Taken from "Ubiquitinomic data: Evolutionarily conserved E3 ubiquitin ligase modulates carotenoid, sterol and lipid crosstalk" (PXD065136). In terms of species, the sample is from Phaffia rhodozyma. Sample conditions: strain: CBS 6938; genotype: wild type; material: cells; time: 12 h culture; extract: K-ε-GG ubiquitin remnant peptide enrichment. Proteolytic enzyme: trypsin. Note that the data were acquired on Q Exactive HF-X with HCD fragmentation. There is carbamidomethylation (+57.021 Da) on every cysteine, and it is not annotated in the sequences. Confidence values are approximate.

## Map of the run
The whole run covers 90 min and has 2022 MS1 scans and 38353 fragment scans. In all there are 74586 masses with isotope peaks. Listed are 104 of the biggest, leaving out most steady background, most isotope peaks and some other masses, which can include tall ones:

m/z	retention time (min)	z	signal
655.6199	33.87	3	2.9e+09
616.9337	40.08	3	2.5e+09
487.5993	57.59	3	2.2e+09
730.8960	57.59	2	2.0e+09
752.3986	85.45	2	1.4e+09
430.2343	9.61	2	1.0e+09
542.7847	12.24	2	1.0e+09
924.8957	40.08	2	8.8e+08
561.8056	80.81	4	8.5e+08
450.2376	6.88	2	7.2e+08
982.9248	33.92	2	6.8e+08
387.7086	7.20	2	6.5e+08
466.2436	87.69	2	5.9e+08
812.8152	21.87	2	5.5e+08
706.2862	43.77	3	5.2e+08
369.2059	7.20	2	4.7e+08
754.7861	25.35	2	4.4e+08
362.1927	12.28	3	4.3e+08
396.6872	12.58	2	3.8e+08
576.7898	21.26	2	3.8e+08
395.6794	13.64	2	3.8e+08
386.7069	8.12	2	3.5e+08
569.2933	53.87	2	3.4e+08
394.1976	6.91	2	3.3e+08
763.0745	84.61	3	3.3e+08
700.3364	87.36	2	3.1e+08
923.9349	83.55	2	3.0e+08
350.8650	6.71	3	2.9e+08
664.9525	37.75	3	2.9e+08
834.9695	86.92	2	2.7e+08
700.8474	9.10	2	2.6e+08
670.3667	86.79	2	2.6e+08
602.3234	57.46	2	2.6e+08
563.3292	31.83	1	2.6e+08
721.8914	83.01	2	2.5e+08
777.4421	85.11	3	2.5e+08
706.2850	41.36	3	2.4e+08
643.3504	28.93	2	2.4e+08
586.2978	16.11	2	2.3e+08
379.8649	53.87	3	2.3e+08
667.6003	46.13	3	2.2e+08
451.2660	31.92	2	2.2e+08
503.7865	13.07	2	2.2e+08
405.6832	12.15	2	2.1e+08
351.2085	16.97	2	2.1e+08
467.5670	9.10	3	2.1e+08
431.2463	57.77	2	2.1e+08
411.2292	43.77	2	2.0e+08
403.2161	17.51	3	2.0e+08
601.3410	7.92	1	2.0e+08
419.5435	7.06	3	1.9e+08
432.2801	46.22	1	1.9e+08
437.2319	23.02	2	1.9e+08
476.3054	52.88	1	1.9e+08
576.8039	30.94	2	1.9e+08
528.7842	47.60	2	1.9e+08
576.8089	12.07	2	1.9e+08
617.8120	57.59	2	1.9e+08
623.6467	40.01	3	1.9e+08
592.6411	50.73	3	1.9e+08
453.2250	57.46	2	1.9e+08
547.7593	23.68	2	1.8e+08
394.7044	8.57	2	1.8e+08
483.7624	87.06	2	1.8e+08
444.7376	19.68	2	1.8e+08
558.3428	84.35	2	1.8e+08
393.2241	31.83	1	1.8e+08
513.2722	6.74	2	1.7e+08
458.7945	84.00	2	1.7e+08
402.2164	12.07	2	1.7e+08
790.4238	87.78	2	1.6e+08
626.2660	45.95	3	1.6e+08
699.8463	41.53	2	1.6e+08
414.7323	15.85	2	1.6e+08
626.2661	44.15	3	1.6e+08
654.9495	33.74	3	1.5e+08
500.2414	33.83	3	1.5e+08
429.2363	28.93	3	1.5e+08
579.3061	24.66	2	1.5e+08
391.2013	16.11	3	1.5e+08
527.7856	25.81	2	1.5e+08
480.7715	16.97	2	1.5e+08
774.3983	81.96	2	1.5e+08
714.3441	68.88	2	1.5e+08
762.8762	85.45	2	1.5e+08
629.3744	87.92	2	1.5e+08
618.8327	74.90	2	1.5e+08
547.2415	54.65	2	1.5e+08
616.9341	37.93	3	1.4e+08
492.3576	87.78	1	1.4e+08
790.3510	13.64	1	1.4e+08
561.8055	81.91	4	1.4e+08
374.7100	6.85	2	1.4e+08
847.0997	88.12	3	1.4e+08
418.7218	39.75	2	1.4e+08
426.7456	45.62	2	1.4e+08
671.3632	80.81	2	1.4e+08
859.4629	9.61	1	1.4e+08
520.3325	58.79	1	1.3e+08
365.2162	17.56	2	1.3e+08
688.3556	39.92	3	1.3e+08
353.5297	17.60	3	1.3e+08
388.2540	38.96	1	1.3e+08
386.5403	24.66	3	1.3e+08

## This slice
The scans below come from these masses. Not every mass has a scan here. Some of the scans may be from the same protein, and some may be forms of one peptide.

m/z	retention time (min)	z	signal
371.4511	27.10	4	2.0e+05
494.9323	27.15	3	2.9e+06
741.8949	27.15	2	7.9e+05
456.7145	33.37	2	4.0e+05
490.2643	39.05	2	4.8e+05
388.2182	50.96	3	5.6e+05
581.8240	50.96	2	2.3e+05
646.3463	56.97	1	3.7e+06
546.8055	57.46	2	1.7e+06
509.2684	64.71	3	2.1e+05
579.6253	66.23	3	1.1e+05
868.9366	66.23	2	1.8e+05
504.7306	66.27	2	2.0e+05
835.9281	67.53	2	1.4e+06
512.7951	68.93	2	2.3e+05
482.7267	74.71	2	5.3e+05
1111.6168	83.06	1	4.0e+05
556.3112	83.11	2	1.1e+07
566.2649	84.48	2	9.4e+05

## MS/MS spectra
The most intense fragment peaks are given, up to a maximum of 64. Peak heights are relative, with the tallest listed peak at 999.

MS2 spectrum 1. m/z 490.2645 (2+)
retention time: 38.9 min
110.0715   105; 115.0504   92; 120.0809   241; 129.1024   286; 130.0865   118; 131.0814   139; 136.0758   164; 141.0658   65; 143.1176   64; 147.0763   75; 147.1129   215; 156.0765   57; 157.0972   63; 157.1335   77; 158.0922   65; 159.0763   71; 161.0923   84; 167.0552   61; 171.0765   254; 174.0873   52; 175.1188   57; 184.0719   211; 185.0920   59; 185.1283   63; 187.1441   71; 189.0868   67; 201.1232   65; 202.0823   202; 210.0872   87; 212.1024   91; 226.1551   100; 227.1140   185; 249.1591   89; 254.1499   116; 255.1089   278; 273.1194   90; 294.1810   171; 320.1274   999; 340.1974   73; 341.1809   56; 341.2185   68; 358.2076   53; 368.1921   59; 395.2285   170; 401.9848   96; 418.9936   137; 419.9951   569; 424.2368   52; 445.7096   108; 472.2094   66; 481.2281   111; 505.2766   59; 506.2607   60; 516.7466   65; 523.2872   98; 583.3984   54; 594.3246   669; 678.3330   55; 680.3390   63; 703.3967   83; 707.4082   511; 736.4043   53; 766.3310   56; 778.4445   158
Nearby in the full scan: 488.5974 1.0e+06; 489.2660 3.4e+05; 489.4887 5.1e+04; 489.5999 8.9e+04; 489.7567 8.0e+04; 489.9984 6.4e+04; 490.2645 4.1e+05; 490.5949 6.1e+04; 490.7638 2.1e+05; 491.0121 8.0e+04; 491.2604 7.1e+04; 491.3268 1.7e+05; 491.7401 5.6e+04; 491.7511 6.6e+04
Interpreted peaks:
y1 147.11
y2 294.18
y3 395.23
y4 523.29
y5 594.32
y6 707.41
y7 778.44
b2 115.05
b3 202.08
b4 273.12
y1-H2O 129.10
y1-NH3 130.09
y4-H2O 505.28
y4-NH3 506.26
y8-H2O++ 424.24
b3-H2O 184.07
b4-H2O 255.11
b5-H2O 368.19
a3 174.09
imm F 120.08
Possible identities:
- GGSALAQTFK	99%
Protein: Phosphoribosylformylglycinamidine synthase (A0A0F7SFA4, Phaffia rhodozyma)

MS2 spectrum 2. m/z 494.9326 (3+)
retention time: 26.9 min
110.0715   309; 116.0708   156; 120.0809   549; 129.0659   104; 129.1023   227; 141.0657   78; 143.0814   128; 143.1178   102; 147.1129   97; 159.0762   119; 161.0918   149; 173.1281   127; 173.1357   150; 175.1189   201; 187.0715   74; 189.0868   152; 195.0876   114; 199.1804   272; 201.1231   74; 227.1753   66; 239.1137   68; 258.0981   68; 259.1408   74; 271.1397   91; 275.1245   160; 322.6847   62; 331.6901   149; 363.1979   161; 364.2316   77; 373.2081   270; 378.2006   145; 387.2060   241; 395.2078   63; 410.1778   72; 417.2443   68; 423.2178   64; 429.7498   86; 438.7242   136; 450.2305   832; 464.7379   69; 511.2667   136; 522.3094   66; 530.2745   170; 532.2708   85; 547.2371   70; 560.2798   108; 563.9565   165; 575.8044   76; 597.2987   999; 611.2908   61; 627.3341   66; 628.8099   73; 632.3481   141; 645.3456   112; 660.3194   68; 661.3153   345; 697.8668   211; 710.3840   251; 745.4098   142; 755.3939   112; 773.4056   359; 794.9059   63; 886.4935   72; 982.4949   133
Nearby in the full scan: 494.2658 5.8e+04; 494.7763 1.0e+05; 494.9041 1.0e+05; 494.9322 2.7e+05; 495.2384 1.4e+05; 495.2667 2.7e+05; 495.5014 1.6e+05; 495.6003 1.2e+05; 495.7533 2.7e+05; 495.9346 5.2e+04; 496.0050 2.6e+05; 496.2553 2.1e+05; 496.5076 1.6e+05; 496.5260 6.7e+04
Interpreted peaks:
y1 175.12
y3 363.20
y4 450.23
y5 597.30
y6 710.38
y9 982.49
y10++ 560.28
y11++ 628.81
b2 227.18
b3 364.23
b6 645.35
b7 773.41
b7++ 387.21
b8 886.49
y2-NH3 259.14
b6-H2O 627.33
b7-H2O 755.39
b7-H2O++ 378.20
a2 199.18
a7 745.41
int. ST-CO 161.09
int. ST 189.09
int. HG 195.09
int. HH 275.12
int. HGSQ 410.18
imm H 110.07
imm F 120.08
Possible identities:
- IIHHGSQIFSSTR	99%
Protein: Phosphoribosylformylglycinamidine synthase (A0A0F7SFA4, Phaffia rhodozyma)

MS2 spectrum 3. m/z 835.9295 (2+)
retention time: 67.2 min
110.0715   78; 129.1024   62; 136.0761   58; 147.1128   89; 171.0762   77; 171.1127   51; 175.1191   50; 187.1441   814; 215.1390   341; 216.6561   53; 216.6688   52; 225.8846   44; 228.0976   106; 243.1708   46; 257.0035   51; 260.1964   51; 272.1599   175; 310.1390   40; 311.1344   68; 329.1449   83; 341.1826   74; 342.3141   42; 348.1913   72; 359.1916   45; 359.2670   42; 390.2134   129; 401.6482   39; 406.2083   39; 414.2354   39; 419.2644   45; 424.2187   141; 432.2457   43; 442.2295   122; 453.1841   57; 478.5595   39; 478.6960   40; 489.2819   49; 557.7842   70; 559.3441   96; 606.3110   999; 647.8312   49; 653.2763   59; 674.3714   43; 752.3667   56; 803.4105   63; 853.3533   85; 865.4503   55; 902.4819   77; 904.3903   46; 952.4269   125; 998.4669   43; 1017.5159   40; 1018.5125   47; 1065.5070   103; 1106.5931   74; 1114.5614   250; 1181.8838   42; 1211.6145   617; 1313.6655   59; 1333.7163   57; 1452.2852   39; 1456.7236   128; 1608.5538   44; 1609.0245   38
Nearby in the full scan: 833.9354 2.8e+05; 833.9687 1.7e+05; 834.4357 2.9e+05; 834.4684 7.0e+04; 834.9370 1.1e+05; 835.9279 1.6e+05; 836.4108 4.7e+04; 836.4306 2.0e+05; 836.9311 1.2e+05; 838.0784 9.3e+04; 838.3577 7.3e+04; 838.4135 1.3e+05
Interpreted peaks:
y1 147.11
y2 260.20
y3 359.27
y5 559.34
y6 674.37
y7 803.41
y8 902.48
y9 1017.52
y10 1114.56
y10++ 557.78
y11 1211.61
y11++ 606.31
y14 1456.72
b2 215.14
b3 272.16
b4 359.19
y1-H2O 129.10
y2-NH3 243.17
y12-H2O++ 647.83
b4-H2O 341.18
b5-H2O 442.23
a2 187.14
int. IG 171.11
int. PPD 310.14
int. PPDVED 653.28
y9 isotope 1018.51
Possible identities:
- TIGSTPPDVEDAEVIK	99%
Protein: Phosphoribosylformylglycinamidine synthase (A0A0F7SFA4, Phaffia rhodozyma)

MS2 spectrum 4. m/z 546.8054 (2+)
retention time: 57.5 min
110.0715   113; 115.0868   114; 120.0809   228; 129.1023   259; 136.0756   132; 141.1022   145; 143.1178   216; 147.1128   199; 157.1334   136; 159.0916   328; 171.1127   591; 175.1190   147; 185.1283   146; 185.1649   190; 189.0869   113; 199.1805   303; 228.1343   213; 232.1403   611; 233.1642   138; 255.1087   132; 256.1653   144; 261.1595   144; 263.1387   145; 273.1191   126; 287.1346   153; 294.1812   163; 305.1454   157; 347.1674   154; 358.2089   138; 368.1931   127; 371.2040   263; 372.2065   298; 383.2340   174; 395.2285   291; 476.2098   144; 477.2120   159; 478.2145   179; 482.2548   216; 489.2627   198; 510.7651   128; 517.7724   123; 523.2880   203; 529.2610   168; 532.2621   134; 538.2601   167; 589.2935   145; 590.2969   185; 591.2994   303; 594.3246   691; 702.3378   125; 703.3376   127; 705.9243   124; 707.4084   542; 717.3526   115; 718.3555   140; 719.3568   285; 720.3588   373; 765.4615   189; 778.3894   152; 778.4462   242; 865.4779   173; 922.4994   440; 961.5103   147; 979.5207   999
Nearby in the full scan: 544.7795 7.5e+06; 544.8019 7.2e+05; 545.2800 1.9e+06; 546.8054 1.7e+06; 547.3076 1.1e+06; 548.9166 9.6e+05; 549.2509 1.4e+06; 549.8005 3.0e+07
Against scan 1, this peptide measures about 113.08 Da heavier. Shared peaks include scan 1's y1, y2, y3, y4, y5, y6 and y7. Shifted by that mass: scan 1's b2 to 228.13 (b3 here).
Interpreted peaks:
y1 147.11
y2 294.18
y3 395.23
y4 523.29
y5 594.32
y6 707.41
y7 778.45
y8 865.48
y9 922.50
y10 979.52
b2 171.11
b3 228.13
y1-H2O 129.10
y10-H2O 961.51
b5-H2O 368.19
a2 143.12
int. ALA 256.17
int. GGSA 273.12
imm F 120.08
Possible identities:
- LGGSALAQTFK	99%
Protein: Phosphoribosylformylglycinamidine synthase (A0A0F7SFA4, Phaffia rhodozyma)

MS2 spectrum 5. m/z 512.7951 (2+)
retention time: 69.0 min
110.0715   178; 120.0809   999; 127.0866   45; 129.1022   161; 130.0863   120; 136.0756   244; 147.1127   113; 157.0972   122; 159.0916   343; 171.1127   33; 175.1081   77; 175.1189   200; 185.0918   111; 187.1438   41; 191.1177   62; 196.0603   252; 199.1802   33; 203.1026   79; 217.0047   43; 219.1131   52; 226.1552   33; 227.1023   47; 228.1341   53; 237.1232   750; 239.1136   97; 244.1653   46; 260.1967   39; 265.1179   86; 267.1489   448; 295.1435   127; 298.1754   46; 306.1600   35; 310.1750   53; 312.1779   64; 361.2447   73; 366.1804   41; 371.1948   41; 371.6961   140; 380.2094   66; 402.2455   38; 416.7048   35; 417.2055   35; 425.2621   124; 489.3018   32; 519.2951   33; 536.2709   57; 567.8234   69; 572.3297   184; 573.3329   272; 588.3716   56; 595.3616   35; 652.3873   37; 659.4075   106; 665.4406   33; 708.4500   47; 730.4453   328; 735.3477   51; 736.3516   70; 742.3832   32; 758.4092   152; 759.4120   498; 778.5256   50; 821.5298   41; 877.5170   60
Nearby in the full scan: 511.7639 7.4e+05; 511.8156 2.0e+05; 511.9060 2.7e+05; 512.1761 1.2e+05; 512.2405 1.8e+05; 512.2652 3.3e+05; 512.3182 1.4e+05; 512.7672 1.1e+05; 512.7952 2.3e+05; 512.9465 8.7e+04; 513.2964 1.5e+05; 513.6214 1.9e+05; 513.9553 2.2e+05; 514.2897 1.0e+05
Interpreted peaks:
y1 147.11
y2 260.20
y3 361.24
y4 489.30
y5 588.37
y6 659.41
y7 730.45
y8 877.52
b2 295.14
b3 366.18
y1-H2O 129.10
y1-NH3 130.09
a2 267.15
imm F 120.08
Possible identities:
- FFAAVQTLK	99%
Protein: Phosphoribosylformylglycinamidine synthase (A0A0F7SFA4, Phaffia rhodozyma)

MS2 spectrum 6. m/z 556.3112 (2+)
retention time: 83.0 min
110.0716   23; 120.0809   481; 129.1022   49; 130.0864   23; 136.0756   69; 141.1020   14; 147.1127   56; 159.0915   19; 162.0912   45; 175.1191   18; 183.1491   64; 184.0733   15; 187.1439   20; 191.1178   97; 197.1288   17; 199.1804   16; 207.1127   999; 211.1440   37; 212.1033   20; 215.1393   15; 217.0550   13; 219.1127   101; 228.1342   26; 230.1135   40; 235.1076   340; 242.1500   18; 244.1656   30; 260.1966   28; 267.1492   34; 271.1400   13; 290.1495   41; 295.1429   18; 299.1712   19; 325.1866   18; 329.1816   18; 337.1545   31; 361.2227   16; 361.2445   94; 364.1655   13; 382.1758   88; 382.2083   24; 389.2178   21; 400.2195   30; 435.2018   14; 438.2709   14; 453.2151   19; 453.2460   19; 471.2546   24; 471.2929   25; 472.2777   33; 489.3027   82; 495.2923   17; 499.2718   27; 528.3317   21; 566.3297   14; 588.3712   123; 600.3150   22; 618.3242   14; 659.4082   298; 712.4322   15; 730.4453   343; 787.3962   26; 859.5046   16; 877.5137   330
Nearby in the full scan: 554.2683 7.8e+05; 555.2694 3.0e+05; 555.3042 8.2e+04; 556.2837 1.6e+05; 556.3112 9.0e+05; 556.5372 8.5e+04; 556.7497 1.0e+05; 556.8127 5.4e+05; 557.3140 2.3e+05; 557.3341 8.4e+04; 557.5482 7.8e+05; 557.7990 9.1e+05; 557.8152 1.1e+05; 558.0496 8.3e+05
Against scan 5, this peptide measures about 87.03 Da heavier. Recurring here: scan 5's y1, y2, y3, y4, y5, y6, y7 and y8. Shifted by that mass: that scan's b2 to 382.18 (b3 here), b3 to 453.22 (b4 here).
Interpreted peaks:
y1 147.11
y2 260.20
y3 361.24
y4 489.30
y5 588.37
y6 659.41
y7 730.45
y8 877.51
b2 235.11
b3 382.18
b4 453.22
y1-H2O 129.10
y1-NH3 130.09
y4-H2O 471.29
y4-NH3 472.28
y7-H2O 712.43
y8-H2O 859.50
b3-H2O 364.17
b4-H2O 435.20
a2 207.11
int. TL-CO 187.14
int. FA-CO 191.12
int. TL-H2O 197.13
int. QT-H2O 212.10
int. TL 215.14
int. FA 219.11
int. VQ 228.13
int. QT 230.11
int. AAV 242.15
int. FF-CO 267.15
int. FAA 290.15
int. FF 295.14
int. AVQ 299.17
int. VQT 329.18
int. FAAV 389.22
int. AVQT 400.22
imm F 120.08
Possible identities:
- SFFAAVQTLK	99%
Protein: Phosphoribosylformylglycinamidine synthase (A0A0F7SFA4, Phaffia rhodozyma)

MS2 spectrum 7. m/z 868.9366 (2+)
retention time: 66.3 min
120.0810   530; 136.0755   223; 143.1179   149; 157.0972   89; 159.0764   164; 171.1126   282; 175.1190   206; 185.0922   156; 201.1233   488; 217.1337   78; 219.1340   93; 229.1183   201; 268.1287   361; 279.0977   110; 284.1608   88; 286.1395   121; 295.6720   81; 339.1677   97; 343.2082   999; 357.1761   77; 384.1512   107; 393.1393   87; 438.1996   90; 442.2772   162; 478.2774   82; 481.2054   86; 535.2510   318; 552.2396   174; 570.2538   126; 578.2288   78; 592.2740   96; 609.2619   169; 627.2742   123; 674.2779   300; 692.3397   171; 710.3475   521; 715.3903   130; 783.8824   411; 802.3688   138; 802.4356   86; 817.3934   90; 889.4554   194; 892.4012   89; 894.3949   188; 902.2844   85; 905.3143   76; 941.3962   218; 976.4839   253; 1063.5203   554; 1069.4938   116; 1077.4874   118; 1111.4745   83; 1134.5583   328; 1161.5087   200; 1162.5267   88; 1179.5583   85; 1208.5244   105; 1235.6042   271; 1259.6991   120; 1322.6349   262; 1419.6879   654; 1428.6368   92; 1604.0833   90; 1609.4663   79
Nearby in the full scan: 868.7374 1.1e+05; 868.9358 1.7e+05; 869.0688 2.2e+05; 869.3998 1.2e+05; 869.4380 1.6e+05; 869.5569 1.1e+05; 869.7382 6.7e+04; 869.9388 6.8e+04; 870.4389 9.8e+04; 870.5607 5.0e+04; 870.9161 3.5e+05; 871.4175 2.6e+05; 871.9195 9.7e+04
Interpreted peaks:
y1 175.12
y3 343.21
y4 442.28
y6 715.39
y8 889.46
y9 976.48
y10 1063.52
y11 1134.56
y12 1235.60
y13 1322.63
y14 1419.69
y14++ 710.35
y15++ 783.88
b2 171.11
a2 143.12
int. PS-CO 157.10
int. AS 159.08
int. PS 185.09
int. PST-H2O 268.13
int. PST 286.14
int. PSTA 357.18
imm F 120.08
Possible identities:
- AVFPSTASSSSCIVPAR	99%
Protein: Phosphoribosylformylglycinamidine synthase (A0A0F7SFA4, Phaffia rhodozyma)

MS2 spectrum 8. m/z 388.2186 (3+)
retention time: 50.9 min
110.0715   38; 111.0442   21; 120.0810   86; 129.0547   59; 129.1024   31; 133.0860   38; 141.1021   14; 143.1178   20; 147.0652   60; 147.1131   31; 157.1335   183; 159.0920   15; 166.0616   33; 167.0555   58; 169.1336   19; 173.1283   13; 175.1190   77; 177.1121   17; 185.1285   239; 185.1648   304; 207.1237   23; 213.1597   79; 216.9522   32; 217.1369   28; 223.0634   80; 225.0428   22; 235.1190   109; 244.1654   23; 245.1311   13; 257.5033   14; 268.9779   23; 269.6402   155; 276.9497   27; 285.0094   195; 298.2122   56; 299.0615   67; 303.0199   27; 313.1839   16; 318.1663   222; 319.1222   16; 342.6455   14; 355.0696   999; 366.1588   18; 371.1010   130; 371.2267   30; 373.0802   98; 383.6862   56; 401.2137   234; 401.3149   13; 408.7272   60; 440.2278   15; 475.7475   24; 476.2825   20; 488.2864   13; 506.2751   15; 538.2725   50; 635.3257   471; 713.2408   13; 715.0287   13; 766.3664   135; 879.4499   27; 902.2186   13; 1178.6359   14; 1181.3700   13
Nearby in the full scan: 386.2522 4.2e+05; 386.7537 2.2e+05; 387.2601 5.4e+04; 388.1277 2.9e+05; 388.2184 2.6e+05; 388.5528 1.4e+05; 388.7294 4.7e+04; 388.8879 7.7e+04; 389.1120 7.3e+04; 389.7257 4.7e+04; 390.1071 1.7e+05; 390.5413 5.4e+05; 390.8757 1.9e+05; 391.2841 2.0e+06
Interpreted peaks:
y1 175.12
y3 401.21
y4 538.27
y4++ 269.64
y5 635.33
y5++ 318.17
y6 766.37
y6++ 383.69
y7 879.45
y7++ 440.23
y8++ 475.75
b2 213.16
a2 185.16
int. LAI 298.21
int. MPH 366.16
imm H 110.07
Possible identities:
- VLAIMPHPER	99%
Protein: Phosphoribosylformylglycinamidine synthase (A0A0F7SFA4, Phaffia rhodozyma)

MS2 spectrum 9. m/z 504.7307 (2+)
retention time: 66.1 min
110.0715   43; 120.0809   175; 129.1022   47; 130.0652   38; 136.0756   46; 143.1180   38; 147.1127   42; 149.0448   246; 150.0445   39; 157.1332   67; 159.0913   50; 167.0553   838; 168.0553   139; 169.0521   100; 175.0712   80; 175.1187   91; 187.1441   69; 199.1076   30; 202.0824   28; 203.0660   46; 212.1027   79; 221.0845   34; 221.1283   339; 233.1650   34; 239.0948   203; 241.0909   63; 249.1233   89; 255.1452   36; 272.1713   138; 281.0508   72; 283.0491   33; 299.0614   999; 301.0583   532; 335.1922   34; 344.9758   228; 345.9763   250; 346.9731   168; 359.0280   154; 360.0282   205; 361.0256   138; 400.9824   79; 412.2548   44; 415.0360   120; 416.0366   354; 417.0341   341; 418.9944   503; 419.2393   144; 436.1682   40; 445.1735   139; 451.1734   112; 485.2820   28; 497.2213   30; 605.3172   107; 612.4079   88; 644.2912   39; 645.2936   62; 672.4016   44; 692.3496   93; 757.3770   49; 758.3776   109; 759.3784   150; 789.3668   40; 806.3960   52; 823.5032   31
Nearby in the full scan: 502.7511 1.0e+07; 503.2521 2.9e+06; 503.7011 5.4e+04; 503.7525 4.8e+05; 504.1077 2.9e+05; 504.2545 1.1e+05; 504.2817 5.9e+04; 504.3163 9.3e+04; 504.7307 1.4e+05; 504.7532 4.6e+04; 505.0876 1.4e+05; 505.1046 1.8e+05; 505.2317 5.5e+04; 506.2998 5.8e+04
Interpreted peaks:
y1 175.12
y2 272.17
y3 419.24
y4 605.32
y5 692.35
y6 806.40
b2 203.07
y2-NH3 255.15
y6-NH3 789.37
a2 175.07
imm F 120.08
imm W 159.09
Possible identities:
- DSNSWFPR	90%
Protein: Phosphoribosylformylglycinamidine synthase (A0A0F7SFA4, Phaffia rhodozyma)

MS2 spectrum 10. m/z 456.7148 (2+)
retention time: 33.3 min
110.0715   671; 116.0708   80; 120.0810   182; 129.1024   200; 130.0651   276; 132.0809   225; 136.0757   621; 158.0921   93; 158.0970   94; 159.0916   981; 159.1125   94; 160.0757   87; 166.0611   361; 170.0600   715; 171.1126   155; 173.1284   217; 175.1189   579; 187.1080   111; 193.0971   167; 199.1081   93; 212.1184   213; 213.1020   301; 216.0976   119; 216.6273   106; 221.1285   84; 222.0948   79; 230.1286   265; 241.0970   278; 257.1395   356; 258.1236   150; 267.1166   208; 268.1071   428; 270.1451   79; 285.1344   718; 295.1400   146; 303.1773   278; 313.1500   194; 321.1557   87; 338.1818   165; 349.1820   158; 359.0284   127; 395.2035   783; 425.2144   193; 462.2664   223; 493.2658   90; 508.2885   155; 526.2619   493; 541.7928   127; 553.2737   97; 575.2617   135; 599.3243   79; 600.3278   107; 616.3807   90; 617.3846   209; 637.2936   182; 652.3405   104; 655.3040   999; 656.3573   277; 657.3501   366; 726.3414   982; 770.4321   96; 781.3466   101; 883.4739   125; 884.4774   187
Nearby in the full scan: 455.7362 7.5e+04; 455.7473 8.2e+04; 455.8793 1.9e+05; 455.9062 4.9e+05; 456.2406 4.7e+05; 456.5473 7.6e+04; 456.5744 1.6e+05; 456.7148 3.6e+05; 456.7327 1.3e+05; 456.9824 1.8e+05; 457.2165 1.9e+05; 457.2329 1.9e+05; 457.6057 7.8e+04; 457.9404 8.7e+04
Interpreted peaks:
y1 175.12
y2 338.18
y3 425.21
y4 526.26
y5 655.30
y6 726.34
b2 258.12
y1-NH3 158.09
y2-NH3 321.16
y5-H2O 637.29
a2 230.13
imm Y 136.08
imm W 159.09
Possible identities:
- WAETSYR	99%
Protein: Phosphoribosylformylglycinamidine synthase (A0A0F7SFA4, Phaffia rhodozyma)

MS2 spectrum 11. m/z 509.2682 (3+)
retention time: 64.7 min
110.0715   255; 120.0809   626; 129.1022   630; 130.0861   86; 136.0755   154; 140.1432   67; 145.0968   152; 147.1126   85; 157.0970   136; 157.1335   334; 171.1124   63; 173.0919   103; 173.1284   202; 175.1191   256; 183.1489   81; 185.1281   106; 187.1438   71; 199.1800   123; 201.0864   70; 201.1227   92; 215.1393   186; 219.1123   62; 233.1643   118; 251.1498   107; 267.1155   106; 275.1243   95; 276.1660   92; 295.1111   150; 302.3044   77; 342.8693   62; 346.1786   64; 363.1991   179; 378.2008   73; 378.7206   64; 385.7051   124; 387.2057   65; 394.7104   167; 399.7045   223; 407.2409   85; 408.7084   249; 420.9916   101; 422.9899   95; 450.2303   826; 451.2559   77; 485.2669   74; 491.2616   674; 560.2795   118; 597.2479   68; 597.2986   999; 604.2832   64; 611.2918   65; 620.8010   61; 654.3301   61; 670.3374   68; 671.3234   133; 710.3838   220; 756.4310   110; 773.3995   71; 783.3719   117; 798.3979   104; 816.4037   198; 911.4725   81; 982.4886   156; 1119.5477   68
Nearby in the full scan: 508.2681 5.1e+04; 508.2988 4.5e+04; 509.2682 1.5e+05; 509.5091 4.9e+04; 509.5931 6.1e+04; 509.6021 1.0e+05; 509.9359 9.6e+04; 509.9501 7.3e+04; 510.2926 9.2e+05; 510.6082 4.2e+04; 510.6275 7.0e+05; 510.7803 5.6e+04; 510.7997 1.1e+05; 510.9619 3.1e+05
Against scan 2, this peptide measures about 43.01 Da heavier. The peaks in common include that scan's y1, y3, y4, y5, y6, y9 and y10++. Moved by the same mass, divided by the ion's charge: scan 2's b3 to 407.24, b7 to 816.40, b7++ to 408.71.
Interpreted peaks:
y1 175.12
y2 276.17
y3 363.20
y4 450.23
y5 597.30
y6 710.38
y9 982.49
y10 1119.55
y10++ 560.28
b1 157.10
b3 407.24
b7 816.40
b7++ 408.71
b6-H2O 670.34
b7-H2O 798.40
b7-H2O++ 399.70
a1 129.10
int. IH 251.15
int. HH 275.12
imm H 110.07
imm F 120.08
Possible identities:
- (carb)-IIHHGSQIFSSTR	90%
Protein: Phosphoribosylformylglycinamidine synthase (A0A0F7SFA4, Phaffia rhodozyma)

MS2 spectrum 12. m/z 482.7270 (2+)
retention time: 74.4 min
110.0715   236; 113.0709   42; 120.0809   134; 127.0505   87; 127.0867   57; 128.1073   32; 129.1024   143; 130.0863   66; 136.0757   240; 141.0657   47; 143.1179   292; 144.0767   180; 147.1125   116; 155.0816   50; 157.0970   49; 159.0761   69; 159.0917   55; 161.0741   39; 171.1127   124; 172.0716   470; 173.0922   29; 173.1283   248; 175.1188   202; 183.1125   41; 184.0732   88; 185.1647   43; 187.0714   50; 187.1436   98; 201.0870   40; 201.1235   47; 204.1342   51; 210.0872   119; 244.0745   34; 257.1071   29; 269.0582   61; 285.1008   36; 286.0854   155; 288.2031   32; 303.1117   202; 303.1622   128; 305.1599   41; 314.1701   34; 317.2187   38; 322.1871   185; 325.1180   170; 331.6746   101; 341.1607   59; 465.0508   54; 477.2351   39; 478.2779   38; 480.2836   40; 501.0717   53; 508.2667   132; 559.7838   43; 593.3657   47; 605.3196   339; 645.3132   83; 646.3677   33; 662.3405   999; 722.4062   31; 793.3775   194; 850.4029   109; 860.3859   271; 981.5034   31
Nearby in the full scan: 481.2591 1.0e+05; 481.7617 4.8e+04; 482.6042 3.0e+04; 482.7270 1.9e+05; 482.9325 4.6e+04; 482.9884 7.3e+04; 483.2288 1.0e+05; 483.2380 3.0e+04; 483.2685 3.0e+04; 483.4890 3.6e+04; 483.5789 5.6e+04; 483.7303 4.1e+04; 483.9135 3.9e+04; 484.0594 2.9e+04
Interpreted peaks:
y1 175.12
y2 322.19
y3 508.27
y4 605.32
y4++ 303.16
y5 662.34
y5++ 331.67
y6 793.38
y7 850.40
b2 172.07
b3 303.11
y2-NH3 305.16
y5-NH3 645.31
b3-H2O 285.10
b3-NH3 286.09
a2 144.08
int. GP-CO 127.09
int. GP 155.08
int. GPW 341.16
imm F 120.08
imm W 159.09
Possible identities:
- NGMGPWFR	99%
Protein: Phosphoribosylformylglycinamidine synthase (A0A0F7SFA4, Phaffia rhodozyma)

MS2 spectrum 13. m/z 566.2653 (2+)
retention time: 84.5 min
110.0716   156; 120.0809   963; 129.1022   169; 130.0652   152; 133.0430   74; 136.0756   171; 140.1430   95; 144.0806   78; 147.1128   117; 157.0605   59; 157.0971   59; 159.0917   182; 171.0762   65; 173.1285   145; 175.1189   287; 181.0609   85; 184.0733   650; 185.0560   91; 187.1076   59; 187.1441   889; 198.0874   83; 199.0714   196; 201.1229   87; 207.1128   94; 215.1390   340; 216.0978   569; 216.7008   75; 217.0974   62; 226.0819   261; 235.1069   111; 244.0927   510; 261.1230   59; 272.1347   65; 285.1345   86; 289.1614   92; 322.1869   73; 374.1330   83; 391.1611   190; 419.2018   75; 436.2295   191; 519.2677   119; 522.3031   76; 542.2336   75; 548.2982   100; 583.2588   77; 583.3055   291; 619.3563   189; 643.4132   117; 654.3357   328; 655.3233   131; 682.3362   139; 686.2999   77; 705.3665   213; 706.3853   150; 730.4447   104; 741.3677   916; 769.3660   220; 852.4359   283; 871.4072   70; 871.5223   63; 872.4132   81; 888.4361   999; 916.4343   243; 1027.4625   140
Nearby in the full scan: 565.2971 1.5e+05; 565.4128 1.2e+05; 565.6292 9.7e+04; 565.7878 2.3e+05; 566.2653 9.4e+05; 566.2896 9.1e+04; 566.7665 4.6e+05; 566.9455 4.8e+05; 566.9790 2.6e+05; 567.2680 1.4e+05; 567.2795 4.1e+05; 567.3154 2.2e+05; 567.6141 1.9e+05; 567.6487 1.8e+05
Interpreted peaks:
y1 175.12
y2 289.16
y3 436.23
y5 654.34
y6 741.37
y7 888.44
b2 244.09
b3 391.16
y2-NH3 272.13
y3-NH3 419.20
y7-NH3 871.41
b2-H2O 226.08
b3-NH3 374.13
a2 216.10
int. FS-CO 207.11
int. FS-H2O 217.10
int. FS 235.11
imm F 120.08
Possible identities:
- NEFSAFFNR	99%
Protein: Phosphoribosylformylglycinamidine synthase (A0A0F7SFA4, Phaffia rhodozyma)

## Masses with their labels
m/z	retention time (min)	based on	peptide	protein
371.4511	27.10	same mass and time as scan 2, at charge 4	IIHHGSQIFSSTR	Phosphoribosylformylglycinamidine synthase (A0A0F7SFA4)
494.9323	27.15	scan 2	IIHHGSQIFSSTR	Phosphoribosylformylglycinamidine synthase (A0A0F7SFA4)
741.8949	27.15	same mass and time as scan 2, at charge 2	IIHHGSQIFSSTR	Phosphoribosylformylglycinamidine synthase (A0A0F7SFA4)
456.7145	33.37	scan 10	WAETSYR	Phosphoribosylformylglycinamidine synthase (A0A0F7SFA4)
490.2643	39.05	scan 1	GGSALAQTFK	Phosphoribosylformylglycinamidine synthase (A0A0F7SFA4)
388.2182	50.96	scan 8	VLAIMPHPER	Phosphoribosylformylglycinamidine synthase (A0A0F7SFA4)
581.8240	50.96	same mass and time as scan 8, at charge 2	VLAIMPHPER	Phosphoribosylformylglycinamidine synthase (A0A0F7SFA4)
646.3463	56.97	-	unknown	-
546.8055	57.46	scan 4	LGGSALAQTFK	Phosphoribosylformylglycinamidine synthase (A0A0F7SFA4)
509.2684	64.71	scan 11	(carb)-IIHHGSQIFSSTR	Phosphoribosylformylglycinamidine synthase (A0A0F7SFA4)
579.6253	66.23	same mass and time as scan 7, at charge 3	AVFPSTASSSSCIVPAR	Phosphoribosylformylglycinamidine synthase (A0A0F7SFA4)
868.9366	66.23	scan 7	AVFPSTASSSSCIVPAR	Phosphoribosylformylglycinamidine synthase (A0A0F7SFA4)
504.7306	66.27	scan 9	DSNSWFPR	Phosphoribosylformylglycinamidine synthase (A0A0F7SFA4)
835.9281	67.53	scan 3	TIGSTPPDVEDAEVIK	Phosphoribosylformylglycinamidine synthase (A0A0F7SFA4)
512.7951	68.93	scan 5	FFAAVQTLK	Phosphoribosylformylglycinamidine synthase (A0A0F7SFA4)
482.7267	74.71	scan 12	NGMGPWFR	Phosphoribosylformylglycinamidine synthase (A0A0F7SFA4)
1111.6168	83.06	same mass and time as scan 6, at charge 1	SFFAAVQTLK	Phosphoribosylformylglycinamidine synthase (A0A0F7SFA4)
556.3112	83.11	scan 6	SFFAAVQTLK	Phosphoribosylformylglycinamidine synthase (A0A0F7SFA4)
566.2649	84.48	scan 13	NEFSAFFNR	Phosphoribosylformylglycinamidine synthase (A0A0F7SFA4)

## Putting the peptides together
- Scans 1, 2, 3, 4, 5, 6, 7, 8, 9, 10, 11, 12 and 13: 12 peptides of Phosphoribosylformylglycinamidine synthase (A0A0F7SFA4, Phaffia rhodozyma). These scans cover residues 958-994, 1096-1108, 1115-1121, 1255-1263, 1340-1356, 1389-1398, 1403-1410 and 1418-1425 of its 1435 residues.